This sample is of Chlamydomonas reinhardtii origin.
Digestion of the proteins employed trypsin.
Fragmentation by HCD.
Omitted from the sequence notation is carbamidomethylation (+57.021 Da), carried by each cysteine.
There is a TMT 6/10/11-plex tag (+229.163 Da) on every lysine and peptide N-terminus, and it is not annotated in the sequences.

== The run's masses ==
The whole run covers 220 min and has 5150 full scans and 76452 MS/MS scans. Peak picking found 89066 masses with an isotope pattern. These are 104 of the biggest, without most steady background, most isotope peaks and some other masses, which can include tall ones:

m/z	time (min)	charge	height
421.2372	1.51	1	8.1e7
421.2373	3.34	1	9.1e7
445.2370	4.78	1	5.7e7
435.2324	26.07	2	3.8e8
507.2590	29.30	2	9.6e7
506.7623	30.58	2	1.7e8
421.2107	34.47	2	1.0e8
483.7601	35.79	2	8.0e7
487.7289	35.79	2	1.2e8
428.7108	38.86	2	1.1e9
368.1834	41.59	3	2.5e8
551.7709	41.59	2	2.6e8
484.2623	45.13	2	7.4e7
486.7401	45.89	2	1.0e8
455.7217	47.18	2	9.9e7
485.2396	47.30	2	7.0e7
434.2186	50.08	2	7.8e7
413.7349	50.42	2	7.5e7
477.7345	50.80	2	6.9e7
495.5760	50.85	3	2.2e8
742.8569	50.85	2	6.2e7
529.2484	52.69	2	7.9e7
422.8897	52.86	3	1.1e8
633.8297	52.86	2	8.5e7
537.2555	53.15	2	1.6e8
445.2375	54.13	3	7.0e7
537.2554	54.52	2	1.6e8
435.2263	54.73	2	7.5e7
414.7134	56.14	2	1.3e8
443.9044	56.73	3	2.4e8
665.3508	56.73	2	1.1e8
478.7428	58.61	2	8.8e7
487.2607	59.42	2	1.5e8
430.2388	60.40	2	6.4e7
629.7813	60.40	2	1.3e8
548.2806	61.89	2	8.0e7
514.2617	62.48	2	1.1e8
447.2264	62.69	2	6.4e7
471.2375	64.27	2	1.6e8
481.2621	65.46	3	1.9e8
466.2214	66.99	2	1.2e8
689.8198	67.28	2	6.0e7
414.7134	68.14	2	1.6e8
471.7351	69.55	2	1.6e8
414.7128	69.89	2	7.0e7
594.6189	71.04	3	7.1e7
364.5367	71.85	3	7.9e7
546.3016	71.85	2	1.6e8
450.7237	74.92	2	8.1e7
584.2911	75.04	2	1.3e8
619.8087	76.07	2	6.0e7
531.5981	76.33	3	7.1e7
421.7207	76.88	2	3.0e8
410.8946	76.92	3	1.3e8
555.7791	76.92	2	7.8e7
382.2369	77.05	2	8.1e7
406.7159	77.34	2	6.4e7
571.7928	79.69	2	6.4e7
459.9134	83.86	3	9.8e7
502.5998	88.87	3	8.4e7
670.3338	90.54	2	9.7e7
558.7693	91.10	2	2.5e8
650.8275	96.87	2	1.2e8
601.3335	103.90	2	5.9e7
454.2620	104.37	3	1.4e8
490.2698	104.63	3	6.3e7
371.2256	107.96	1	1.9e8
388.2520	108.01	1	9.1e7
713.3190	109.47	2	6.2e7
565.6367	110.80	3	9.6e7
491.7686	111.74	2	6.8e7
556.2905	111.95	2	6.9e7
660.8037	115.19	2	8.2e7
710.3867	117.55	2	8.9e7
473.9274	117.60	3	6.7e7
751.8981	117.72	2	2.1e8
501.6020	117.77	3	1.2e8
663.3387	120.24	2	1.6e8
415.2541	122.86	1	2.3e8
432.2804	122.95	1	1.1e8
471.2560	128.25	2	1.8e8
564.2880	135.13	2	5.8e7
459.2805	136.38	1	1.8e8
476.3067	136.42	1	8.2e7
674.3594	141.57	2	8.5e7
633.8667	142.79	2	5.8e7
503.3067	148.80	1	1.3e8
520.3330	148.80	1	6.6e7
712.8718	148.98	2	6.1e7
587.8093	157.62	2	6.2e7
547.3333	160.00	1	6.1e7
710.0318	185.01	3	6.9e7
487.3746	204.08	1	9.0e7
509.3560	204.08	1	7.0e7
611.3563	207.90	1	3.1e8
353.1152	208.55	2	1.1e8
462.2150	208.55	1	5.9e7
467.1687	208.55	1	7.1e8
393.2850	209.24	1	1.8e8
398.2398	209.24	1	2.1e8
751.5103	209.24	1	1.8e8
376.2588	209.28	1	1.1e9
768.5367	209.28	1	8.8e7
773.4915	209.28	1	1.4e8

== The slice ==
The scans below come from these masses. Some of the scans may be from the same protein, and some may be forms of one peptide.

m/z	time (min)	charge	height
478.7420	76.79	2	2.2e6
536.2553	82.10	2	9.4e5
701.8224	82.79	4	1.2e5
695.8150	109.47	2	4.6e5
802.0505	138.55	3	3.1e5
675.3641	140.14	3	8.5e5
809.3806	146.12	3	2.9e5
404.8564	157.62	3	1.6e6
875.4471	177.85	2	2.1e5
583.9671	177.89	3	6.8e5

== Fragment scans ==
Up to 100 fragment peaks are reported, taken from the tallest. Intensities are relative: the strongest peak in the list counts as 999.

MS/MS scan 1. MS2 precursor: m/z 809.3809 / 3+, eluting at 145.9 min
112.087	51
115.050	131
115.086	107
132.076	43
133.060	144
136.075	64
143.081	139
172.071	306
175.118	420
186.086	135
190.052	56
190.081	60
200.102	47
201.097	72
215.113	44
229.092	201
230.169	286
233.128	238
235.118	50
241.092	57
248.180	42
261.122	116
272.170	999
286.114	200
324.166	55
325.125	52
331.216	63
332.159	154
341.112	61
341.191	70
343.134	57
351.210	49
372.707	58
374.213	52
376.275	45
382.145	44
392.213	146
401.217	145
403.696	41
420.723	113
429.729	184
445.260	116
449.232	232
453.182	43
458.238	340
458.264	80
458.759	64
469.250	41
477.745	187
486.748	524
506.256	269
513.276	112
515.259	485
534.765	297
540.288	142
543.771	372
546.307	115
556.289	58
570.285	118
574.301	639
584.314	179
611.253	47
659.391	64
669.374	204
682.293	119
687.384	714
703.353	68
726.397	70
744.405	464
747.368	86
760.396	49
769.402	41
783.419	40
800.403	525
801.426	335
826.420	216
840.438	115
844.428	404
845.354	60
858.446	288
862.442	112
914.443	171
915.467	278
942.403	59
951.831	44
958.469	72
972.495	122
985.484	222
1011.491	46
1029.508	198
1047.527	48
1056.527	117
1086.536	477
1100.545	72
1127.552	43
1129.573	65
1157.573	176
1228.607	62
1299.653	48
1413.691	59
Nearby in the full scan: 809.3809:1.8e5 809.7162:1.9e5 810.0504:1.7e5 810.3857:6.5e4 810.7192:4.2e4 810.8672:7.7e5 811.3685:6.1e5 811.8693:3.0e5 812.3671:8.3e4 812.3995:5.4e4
Peak annotations: 175.118: y1 | 272.170: y2 | 611.253: y5 | 682.293: y6 | 845.354: y7 | 942.403: y8 | 331.216: b1 | 445.260: b2 | 574.301: b3 | 687.384: b4 | 744.405: b5 | 801.426: b6 | 858.446: b7 | 915.467: b8 | 972.495: b9 | 1029.508: b10 | 1086.536: b11 | 1157.573: b12 | 1228.607: b13 | 1299.653: b14 | 341.191: y3-98 | 513.276: y5-98 | 584.314: y6-98 | 747.368: y7-98 | 844.428: y8-98 | 958.469: y9-98 | 515.259: y10-98(2+) | 1100.545: y11-98 | 1413.691: y16-98 | 556.289: b3-18 | 669.374: b4-18 | 726.397: b5-18 | 783.419: b6-18 | 840.438: b7-18 | 1011.491: b10-18 | 546.307: a3 | 659.391: a4 | 1129.573: a12 | 115.050: int GG | 115.086: int AA-28 | 143.081: int AA | 172.071: int GGG | 186.086: int AN | 200.102: int GAA | 229.092: int GGGG | 233.128: int PY-28 | 261.122: int PY | 332.159: int PYA | 112.087: imm. R-17 | 136.075: imm. Y | 230.169: tag ion
Proposed sequence: TNEIGGGGGGGAAAANPYAATS(ph)PR (98%)

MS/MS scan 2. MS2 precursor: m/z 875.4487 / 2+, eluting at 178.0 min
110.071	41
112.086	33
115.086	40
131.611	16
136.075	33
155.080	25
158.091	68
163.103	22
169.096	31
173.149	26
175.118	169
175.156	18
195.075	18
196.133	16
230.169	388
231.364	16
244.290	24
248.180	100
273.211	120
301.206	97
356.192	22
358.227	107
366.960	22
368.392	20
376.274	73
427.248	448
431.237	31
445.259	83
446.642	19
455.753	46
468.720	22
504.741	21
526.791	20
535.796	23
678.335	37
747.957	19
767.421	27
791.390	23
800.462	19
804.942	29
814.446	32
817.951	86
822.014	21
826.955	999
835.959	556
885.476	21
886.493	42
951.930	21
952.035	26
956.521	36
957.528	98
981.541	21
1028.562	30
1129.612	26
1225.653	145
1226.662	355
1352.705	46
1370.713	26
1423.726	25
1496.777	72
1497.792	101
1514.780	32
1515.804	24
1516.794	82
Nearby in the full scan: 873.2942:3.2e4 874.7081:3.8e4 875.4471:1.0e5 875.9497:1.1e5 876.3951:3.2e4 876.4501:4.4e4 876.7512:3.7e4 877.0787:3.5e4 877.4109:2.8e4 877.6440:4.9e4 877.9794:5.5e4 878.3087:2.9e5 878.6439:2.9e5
Peak annotations: 175.118: y1 | 431.237: y5 | 814.446: y10 | 885.476: y11 | 956.521: y12 | 1225.653: y15 | 301.206: b1 | 358.227: b2 | 158.091: y1-17 | 427.248: b3-98 | 767.421: b7-98 | 273.211: a1 | 112.086: imm. R-17 | 230.169: tag ion
Proposed sequence: AGS(ph)PTAAAAAAAVAAGGR (90%)

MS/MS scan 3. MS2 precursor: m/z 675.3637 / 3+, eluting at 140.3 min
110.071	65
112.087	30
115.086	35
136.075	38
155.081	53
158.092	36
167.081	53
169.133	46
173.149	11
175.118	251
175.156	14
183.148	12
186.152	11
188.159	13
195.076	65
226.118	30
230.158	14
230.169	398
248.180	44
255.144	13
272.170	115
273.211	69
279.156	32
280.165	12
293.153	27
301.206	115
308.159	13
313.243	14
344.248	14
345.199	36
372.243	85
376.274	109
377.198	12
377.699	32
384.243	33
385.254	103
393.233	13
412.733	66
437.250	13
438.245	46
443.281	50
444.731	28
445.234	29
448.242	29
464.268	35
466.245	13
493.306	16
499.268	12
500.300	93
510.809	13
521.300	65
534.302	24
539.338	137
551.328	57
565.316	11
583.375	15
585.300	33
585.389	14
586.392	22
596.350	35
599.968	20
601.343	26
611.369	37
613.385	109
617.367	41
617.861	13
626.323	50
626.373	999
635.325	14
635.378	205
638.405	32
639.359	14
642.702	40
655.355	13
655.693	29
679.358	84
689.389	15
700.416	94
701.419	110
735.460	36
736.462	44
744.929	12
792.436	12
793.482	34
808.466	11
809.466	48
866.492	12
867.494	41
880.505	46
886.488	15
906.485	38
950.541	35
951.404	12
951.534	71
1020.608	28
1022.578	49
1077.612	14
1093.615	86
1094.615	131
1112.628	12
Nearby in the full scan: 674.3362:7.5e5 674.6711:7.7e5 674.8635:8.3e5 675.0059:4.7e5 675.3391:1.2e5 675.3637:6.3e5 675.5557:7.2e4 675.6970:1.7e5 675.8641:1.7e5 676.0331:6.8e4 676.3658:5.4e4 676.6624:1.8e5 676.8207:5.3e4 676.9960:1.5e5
Peak annotations: 175.118: y1 | 272.170: y2 | 393.233: b1 | 464.268: b2 | 565.316: b3 | 679.358: b4 | 792.436: b5 | 906.485: b6 | 744.929: b9(2+) | 158.092: y1-17 | 255.144: y2-17 | 438.245: y4-98 | 1020.608: y7-98 | 510.809: y7-98(2+) | 642.702: precursor-98(3+) | 112.087: imm. R-17 | 136.075: imm. Y | 230.169: tag ion
Proposed sequence: YATNLNPQKPS(ph)PR (90%)

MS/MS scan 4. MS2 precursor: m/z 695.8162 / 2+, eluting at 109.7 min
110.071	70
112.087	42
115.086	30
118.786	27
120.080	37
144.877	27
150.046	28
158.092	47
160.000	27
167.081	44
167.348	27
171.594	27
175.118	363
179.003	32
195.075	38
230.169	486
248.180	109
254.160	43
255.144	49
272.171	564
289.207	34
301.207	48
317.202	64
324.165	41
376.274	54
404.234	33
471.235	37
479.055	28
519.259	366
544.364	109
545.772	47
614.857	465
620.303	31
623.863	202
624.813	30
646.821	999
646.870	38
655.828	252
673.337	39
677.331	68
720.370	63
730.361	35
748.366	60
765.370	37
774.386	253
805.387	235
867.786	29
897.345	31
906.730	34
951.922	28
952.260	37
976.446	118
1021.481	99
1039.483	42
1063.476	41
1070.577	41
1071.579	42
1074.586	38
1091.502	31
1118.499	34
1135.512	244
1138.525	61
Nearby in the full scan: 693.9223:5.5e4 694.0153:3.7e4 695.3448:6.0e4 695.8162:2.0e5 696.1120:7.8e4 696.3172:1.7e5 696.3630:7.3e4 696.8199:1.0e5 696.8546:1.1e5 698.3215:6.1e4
Peak annotations: 175.118: y1 | 272.171: y2 | 317.202: b1 | 404.234: b2 | 519.259: b3 | 620.303: b4 | 677.331: b5 | 748.366: b6 | 805.387: b7 | 158.092: y1-17 | 254.160: y2-18 | 255.144: y2-17 | 673.337: y7-98 | 774.386: y8-98 | 976.446: y10-98 | 730.361: b6-18 | 1021.481: b9-98 | 289.207: a1 | 720.370: a6 | 646.821: precursor-98(2+) | 112.087: imm. R-17 | 120.080: imm. F | 230.169: tag ion
Proposed sequence: SSDTGAGFS(ph)PR (99%)

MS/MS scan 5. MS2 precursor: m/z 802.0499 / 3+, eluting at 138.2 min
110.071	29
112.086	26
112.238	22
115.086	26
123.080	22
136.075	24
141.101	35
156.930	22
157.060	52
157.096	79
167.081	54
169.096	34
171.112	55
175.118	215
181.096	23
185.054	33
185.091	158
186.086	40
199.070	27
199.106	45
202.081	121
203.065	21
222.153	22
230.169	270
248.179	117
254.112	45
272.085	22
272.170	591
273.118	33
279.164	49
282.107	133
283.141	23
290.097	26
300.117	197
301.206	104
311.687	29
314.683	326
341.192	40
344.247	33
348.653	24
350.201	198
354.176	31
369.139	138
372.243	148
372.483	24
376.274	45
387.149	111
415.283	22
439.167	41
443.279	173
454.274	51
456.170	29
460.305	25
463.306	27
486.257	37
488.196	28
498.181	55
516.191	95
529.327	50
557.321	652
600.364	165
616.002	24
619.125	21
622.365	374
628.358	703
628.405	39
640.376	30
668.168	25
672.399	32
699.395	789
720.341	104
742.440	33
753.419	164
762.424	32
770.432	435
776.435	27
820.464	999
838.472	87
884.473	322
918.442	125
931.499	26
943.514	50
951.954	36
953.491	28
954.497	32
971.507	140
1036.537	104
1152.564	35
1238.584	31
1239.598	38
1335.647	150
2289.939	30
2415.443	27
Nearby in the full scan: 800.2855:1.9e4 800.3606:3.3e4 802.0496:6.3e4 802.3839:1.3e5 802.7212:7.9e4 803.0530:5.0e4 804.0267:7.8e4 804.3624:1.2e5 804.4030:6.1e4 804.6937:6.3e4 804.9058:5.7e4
Peak annotations: 175.118: y1 | 272.170: y2 | 439.167: y3 | 720.341: y6 | 918.442: y8 | 301.206: b1 | 372.243: b2 | 443.279: b3 | 557.321: b4 | 628.358: b5 | 699.395: b6 | 770.432: b7 | 884.473: b8 | 971.507: b9 | 341.192: y3-98 | 454.274: y4-98 | 622.365: y6-98 | 311.687: y6-98(2+) | 820.464: y8-98 | 1036.537: y10-98 | 1238.584: y12-98 | 1335.647: y13-98 | 953.491: b9-18 | 344.247: a2 | 415.283: a3 | 529.327: a4 | 600.364: a5 | 742.440: a7 | 943.514: a9 | 141.101: int PA-28 | 157.096: int SP-28 | 167.081: int SP-18 | 169.096: int PA | 171.112: int PT-28 | 181.096: int PT-18 | 185.054: int SD-18 | 185.091: int SP | 186.086: int AN | 199.106: int PT | 202.081: int NS | 203.065: int SD | 272.085: int SDS-18 | 273.118: int ANS | 282.107: int PSD-18 | 290.097: int SDS | 300.117: int PSD | 387.149: int SPSD | 516.191: int PSDSE | 112.086: imm. R-17 | 230.169: tag ion | 954.497: b9-18+i | 1239.598: y12-98+i
Proposed sequence: AAANAAANSPSDSEPTPALS(ph)PR (99%)

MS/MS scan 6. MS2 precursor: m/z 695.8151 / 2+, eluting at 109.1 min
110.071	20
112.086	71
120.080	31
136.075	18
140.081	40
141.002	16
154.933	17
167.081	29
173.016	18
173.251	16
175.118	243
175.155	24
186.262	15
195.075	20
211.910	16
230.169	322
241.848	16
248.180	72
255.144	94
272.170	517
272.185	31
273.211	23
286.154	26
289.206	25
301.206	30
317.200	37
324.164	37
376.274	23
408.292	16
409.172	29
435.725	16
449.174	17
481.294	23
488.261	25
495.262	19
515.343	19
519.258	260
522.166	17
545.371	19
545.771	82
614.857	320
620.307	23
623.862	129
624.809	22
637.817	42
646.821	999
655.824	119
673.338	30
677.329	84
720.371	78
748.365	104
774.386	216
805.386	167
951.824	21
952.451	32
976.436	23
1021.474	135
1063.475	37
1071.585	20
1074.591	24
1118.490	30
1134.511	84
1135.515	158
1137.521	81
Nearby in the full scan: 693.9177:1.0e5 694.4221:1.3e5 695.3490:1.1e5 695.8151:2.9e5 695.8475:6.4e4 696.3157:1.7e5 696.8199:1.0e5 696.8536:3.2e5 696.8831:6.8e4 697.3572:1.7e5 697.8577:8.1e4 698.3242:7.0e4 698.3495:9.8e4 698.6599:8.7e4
Same precursor as scan 4. Recurring here: that scan's b1, b3, b4, b5, b6, b7, y1 and y2.
Peak annotations: 175.118: y1 | 272.170: y2 | 317.200: b1 | 519.258: b3 | 620.307: b4 | 677.329: b5 | 748.365: b6 | 805.386: b7 | 952.451: b8 | 255.144: y2-17 | 488.261: y4-98 | 673.338: y7-98 | 774.386: y8-98 | 976.436: y10-98 | 1021.474: b9-98 | 289.206: a1 | 720.371: a6 | 646.821: precursor-98(2+) | 112.086: imm. R-17 | 120.080: imm. F | 230.169: tag ion
Proposed sequence: SSDTGAGFS(ph)PR (99%)

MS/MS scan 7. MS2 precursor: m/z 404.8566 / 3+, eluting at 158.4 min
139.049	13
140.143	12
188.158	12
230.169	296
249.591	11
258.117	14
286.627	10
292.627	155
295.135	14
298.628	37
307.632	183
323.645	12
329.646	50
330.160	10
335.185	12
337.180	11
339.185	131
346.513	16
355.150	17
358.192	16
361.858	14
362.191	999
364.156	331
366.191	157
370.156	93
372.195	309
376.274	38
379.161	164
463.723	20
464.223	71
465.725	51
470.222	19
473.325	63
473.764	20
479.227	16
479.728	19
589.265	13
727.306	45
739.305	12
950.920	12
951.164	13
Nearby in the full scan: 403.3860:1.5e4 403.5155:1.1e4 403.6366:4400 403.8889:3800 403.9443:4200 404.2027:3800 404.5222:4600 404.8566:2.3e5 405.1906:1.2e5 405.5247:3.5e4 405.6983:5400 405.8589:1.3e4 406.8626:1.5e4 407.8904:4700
Peak annotations: -
Proposed sequence: no peptide assigned

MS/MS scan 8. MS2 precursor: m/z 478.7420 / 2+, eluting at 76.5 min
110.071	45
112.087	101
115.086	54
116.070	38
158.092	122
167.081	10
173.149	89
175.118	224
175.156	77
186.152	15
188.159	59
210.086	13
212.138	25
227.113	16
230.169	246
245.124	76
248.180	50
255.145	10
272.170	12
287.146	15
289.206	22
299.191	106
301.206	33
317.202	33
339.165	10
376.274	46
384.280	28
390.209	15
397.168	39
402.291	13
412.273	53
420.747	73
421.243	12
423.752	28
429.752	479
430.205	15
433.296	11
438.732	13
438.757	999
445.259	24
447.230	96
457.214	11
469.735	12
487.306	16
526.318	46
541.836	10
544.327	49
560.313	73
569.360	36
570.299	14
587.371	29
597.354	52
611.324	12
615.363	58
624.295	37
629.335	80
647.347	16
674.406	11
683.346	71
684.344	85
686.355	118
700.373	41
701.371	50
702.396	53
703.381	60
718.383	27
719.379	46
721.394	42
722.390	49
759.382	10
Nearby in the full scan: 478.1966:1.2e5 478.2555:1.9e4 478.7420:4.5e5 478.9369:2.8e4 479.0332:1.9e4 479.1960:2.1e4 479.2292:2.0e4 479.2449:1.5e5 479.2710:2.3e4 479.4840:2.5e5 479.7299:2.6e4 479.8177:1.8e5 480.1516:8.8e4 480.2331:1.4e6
Peak annotations: 175.118: y1 | 390.209: y4 | 447.230: y5 | 560.313: y6 | 397.168: b1 | 624.295: b4 | 158.092: y1-17 | 245.124: y2-17 | 430.205: y5-17 | 412.273: b2-98 | 526.318: b4-98 | 597.354: b5-98 | 429.752: precursor-98(2+) | 469.735: precursor-18(2+) | 112.087: imm. R-17 | 230.169: tag ion
Proposed sequence: S(ph)IGGASR (99%)

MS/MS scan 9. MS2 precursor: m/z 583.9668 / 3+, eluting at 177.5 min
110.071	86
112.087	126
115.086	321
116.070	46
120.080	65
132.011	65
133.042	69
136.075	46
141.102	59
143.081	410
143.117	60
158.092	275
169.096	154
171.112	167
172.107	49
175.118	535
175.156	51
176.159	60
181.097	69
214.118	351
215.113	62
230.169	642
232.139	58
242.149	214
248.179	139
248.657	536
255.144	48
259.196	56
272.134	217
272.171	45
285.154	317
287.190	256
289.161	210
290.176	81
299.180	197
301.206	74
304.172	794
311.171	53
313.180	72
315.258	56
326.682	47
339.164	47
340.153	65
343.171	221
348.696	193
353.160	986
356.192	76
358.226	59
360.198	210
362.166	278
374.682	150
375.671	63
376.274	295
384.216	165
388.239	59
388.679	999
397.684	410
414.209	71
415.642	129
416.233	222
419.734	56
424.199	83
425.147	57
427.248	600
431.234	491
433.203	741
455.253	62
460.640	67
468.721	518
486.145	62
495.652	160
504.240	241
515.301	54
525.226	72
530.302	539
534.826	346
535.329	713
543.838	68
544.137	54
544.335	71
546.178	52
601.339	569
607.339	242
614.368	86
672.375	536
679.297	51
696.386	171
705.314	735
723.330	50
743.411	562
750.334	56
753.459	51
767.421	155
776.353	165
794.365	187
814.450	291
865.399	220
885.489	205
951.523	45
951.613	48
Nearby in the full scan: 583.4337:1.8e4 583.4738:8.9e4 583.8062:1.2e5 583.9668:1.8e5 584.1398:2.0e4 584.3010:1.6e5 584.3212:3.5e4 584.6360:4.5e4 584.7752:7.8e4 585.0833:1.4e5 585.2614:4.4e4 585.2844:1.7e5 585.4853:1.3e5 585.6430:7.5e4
The same neutral mass as scan 2, at another charge. Shared peaks include that scan's b1, b2, y1, y5, y10 and y11.
Peak annotations: 175.118: y1 | 232.139: y2 | 289.161: y3 | 360.198: y4 | 431.234: y5 | 530.302: y6 | 601.339: y7 | 672.375: y8 | 743.411: y9 | 814.450: y10 | 885.489: y11 | 301.206: b1 | 358.226: b2 | 525.226: b3 | 723.330: b5 | 794.365: b6 | 865.399: b7 | 158.092: y1-17 | 215.113: y2-17 | 272.134: y3-17 | 343.171: y4-17 | 414.209: y5-17 | 427.248: b3-98 | 705.314: b5-18 | 696.386: b6-98 | 776.353: b6-18 | 767.421: b7-98 | 214.118: int AAA | 242.149: int AAV | 285.154: int AAAA | 112.087: imm. R-17 | 230.169: tag ion
Proposed sequence: AGS(ph)PTAAAAAAAVAAGGR (99%)

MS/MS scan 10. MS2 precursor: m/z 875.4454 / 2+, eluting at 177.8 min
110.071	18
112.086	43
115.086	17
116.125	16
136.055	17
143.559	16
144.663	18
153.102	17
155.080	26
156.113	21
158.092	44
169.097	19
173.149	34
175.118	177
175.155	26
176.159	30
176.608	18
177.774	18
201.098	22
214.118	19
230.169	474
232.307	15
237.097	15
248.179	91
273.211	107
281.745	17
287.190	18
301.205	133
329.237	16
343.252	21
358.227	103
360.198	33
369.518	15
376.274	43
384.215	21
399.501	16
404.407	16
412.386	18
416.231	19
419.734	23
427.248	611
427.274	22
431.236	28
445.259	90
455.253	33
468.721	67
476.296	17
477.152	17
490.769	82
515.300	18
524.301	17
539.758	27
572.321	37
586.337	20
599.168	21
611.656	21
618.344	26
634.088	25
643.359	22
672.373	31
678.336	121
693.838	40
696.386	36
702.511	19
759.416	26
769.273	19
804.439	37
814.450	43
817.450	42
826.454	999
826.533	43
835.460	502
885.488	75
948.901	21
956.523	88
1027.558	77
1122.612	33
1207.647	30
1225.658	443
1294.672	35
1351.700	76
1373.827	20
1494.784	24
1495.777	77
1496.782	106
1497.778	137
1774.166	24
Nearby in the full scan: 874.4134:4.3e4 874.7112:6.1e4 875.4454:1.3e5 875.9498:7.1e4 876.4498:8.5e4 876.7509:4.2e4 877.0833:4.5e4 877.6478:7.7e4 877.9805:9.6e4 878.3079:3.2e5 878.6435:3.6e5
The same neutral mass as scan 9, in a different charge state and at about the same time. The peaks in common include that scan's b1, b2, y1, y4, y5, y8, y10 and y11.
Peak annotations: 175.118: y1 | 360.198: y4 | 431.236: y5 | 672.373: y8 | 814.450: y10 | 885.488: y11 | 956.523: y12 | 1027.558: y13 | 1225.658: y15 | 301.205: b1 | 358.227: b2 | 158.092: y1-17 | 1207.647: y15-18 | 1294.672: y16-98 | 1351.700: y17-98 | 427.248: b3-98 | 524.301: b4-98 | 696.386: b6-98 | 1122.612: b12-98 | 273.211: a1 | 826.454: precursor-98(2+) | 214.118: int AAA | 112.086: imm. R-17 | 230.169: tag ion
Proposed sequence: AGS(ph)PTAAAAAAAVAAGGR (98%)

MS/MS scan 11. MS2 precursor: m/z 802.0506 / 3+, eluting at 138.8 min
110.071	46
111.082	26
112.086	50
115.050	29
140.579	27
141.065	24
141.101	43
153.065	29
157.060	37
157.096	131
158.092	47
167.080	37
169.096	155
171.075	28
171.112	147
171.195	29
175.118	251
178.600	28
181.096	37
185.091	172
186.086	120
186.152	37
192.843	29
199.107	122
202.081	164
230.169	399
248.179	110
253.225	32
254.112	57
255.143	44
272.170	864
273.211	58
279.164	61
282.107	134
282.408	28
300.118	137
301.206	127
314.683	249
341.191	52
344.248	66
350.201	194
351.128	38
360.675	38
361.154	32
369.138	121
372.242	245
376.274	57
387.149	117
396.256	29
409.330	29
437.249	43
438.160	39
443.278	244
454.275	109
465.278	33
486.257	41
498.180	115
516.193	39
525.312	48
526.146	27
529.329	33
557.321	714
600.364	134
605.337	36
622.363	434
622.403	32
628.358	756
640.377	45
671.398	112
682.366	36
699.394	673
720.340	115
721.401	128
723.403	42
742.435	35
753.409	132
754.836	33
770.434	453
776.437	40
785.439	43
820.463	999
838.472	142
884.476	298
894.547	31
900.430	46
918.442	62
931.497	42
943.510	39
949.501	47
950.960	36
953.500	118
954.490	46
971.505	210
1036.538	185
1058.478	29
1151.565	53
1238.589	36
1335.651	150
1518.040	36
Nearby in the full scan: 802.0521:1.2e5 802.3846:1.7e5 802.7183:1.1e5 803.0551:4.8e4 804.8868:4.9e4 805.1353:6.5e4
Same precursor as scan 5. Shared peaks include scan 5's b6, b7, b8, b9, y1, y2, y6 and y8.
Peak annotations: 175.118: y1 | 272.170: y2 | 720.340: y6 | 360.675: y6(2+) | 918.442: y8 | 301.206: b1 | 372.242: b2 | 443.278: b3 | 557.321: b4 | 628.358: b5 | 699.394: b6 | 770.434: b7 | 884.476: b8 | 971.505: b9 | 158.092: y1-17 | 255.143: y2-17 | 341.191: y3-98 | 454.275: y4-98 | 525.312: y5-98 | 622.363: y6-98 | 820.463: y8-98 | 900.430: y8-18 | 949.501: y9-98 | 1036.538: y10-98 | 1151.565: y11-98 | 1238.589: y12-98 | 1335.651: y13-98 | 682.366: b6-17 | 753.409: b7-17 | 953.500: b9-18 | 273.211: a1 | 344.248: a2 | 529.329: a4 | 600.364: a5 | 671.398: a6 | 742.435: a7 | 943.510: a9 | 141.101: int PA-28 | 157.096: int SP-28 | 167.080: int SP-18 | 169.096: int PA | 171.112: int PT-28 | 181.096: int PT-18 | 185.091: int SP | 186.086: int AN | 199.107: int PT | 202.081: int NS | 282.107: int PSD-18 | 300.118: int PSD | 387.149: int SPSD | 516.193: int PSDSE | 112.086: imm. R-17 | 230.169: tag ion
Proposed sequence: AAANAAANSPSDSEPTPALS(ph)PR (99%)

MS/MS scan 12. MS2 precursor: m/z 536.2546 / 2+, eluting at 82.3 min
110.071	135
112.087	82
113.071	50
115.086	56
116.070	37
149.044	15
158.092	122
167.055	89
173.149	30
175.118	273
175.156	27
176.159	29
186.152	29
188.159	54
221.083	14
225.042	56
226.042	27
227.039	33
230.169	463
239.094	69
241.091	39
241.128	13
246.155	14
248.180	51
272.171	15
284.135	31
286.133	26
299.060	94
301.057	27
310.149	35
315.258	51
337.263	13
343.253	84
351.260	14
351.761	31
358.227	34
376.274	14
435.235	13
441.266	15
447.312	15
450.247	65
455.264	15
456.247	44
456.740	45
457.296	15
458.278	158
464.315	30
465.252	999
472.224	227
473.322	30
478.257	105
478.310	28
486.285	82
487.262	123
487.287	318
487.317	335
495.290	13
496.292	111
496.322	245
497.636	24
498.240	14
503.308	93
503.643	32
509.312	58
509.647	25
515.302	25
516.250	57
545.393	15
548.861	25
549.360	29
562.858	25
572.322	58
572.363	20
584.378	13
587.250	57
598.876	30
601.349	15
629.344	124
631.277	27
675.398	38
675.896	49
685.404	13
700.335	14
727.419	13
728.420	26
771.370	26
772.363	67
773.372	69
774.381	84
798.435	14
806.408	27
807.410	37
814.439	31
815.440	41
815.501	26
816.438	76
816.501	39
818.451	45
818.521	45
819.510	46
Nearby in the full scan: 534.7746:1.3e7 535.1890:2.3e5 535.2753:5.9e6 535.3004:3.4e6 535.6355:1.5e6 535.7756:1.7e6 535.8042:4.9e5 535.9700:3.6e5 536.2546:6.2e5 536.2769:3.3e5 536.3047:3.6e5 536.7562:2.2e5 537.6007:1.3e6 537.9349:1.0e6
Peak annotations: 175.118: y1 | 343.253: b1 | 458.278: b2 | 515.302: b3 | 572.322: b4 | 629.344: b5 | 158.092: y1-17 | 516.250: y6-98 | 631.277: y7-98 | 315.258: a1 | 601.349: a5 | 487.262: precursor-98(2+) | 112.087: imm. R-17 | 230.169: tag ion
Proposed sequence: LDGGGTS(ph)R (85%); or LDGGGT(ph)SR (10%)
The site of the modification is ambiguous.

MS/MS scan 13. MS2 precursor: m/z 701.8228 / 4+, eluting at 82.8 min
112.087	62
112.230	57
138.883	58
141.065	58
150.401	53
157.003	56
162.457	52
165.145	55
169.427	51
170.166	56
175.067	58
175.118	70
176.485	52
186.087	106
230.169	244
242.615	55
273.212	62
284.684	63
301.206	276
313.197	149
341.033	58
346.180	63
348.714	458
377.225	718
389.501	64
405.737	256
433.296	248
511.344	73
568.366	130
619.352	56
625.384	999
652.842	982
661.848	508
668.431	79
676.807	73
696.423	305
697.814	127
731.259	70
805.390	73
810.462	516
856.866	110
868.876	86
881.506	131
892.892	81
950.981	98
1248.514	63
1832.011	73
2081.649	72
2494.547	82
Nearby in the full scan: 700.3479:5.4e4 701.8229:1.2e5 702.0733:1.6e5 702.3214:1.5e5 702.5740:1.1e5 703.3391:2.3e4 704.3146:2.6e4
Peak annotations: 175.118: y1 | 346.180: y4 | 301.206: b1 | 511.344: b3 | 568.366: b4 | 625.384: b5 | 696.423: b6 | 810.462: b8 | 881.506: b9 | 697.814: y14-98(2+) | 273.212: a1 | 668.431: a6 | 186.087: int GGA | 112.087: imm. R-17 | 230.169: tag ion
Proposed sequence: APLGGAGGAAGTSDGGGHDDERRS(ph)GGGR (85%)

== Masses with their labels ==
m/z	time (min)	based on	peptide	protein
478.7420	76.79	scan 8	S(ph)IGGASR	Ion transport domain-containing protein (A0A2K3CUI6)
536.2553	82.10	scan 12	LDGGGTS(ph)R (site uncertain)	Ion transport domain-containing protein (A0A2K3CUI6)
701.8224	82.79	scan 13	APLGGAGGAAGTSDGGGHDDERRS(ph)GGGR	Ion transport domain-containing protein (A0A2K3CUI6)
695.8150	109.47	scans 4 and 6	SSDTGAGFS(ph)PR	Ion transport domain-containing protein (A0A2K3CUI6)
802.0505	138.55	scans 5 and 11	AAANAAANSPSDSEPTPALS(ph)PR	Ion transport domain-containing protein (A0A2K3CUI6)
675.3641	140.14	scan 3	YATNLNPQKPS(ph)PR	Ion transport domain-containing protein (A0A2K3CUI6)
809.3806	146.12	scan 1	TNEIGGGGGGGAAAANPYAATS(ph)PR	Ion transport domain-containing protein (A0A2K3CUI6)
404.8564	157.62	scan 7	unknown	-
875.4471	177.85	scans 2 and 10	AGS(ph)PTAAAAAAAVAAGGR	Ion transport domain-containing protein (A0A2K3CUI6)
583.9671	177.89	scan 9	AGS(ph)PTAAAAAAAVAAGGR	Ion transport domain-containing protein (A0A2K3CUI6)

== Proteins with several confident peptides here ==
- Scans 1, 2, 3, 4, 5, 6, 8, 9, 10, 11, 12 and 13: 8 peptides of Ion transport domain-containing protein (CHLRE_16g667350v5, A0A2K3CUI6). These scans cover residues 58-68, 582-605, 674-686, 898-915, 1069-1075, 1222-1229, 1495-1516 and 2607-2634 of its 2968 residues.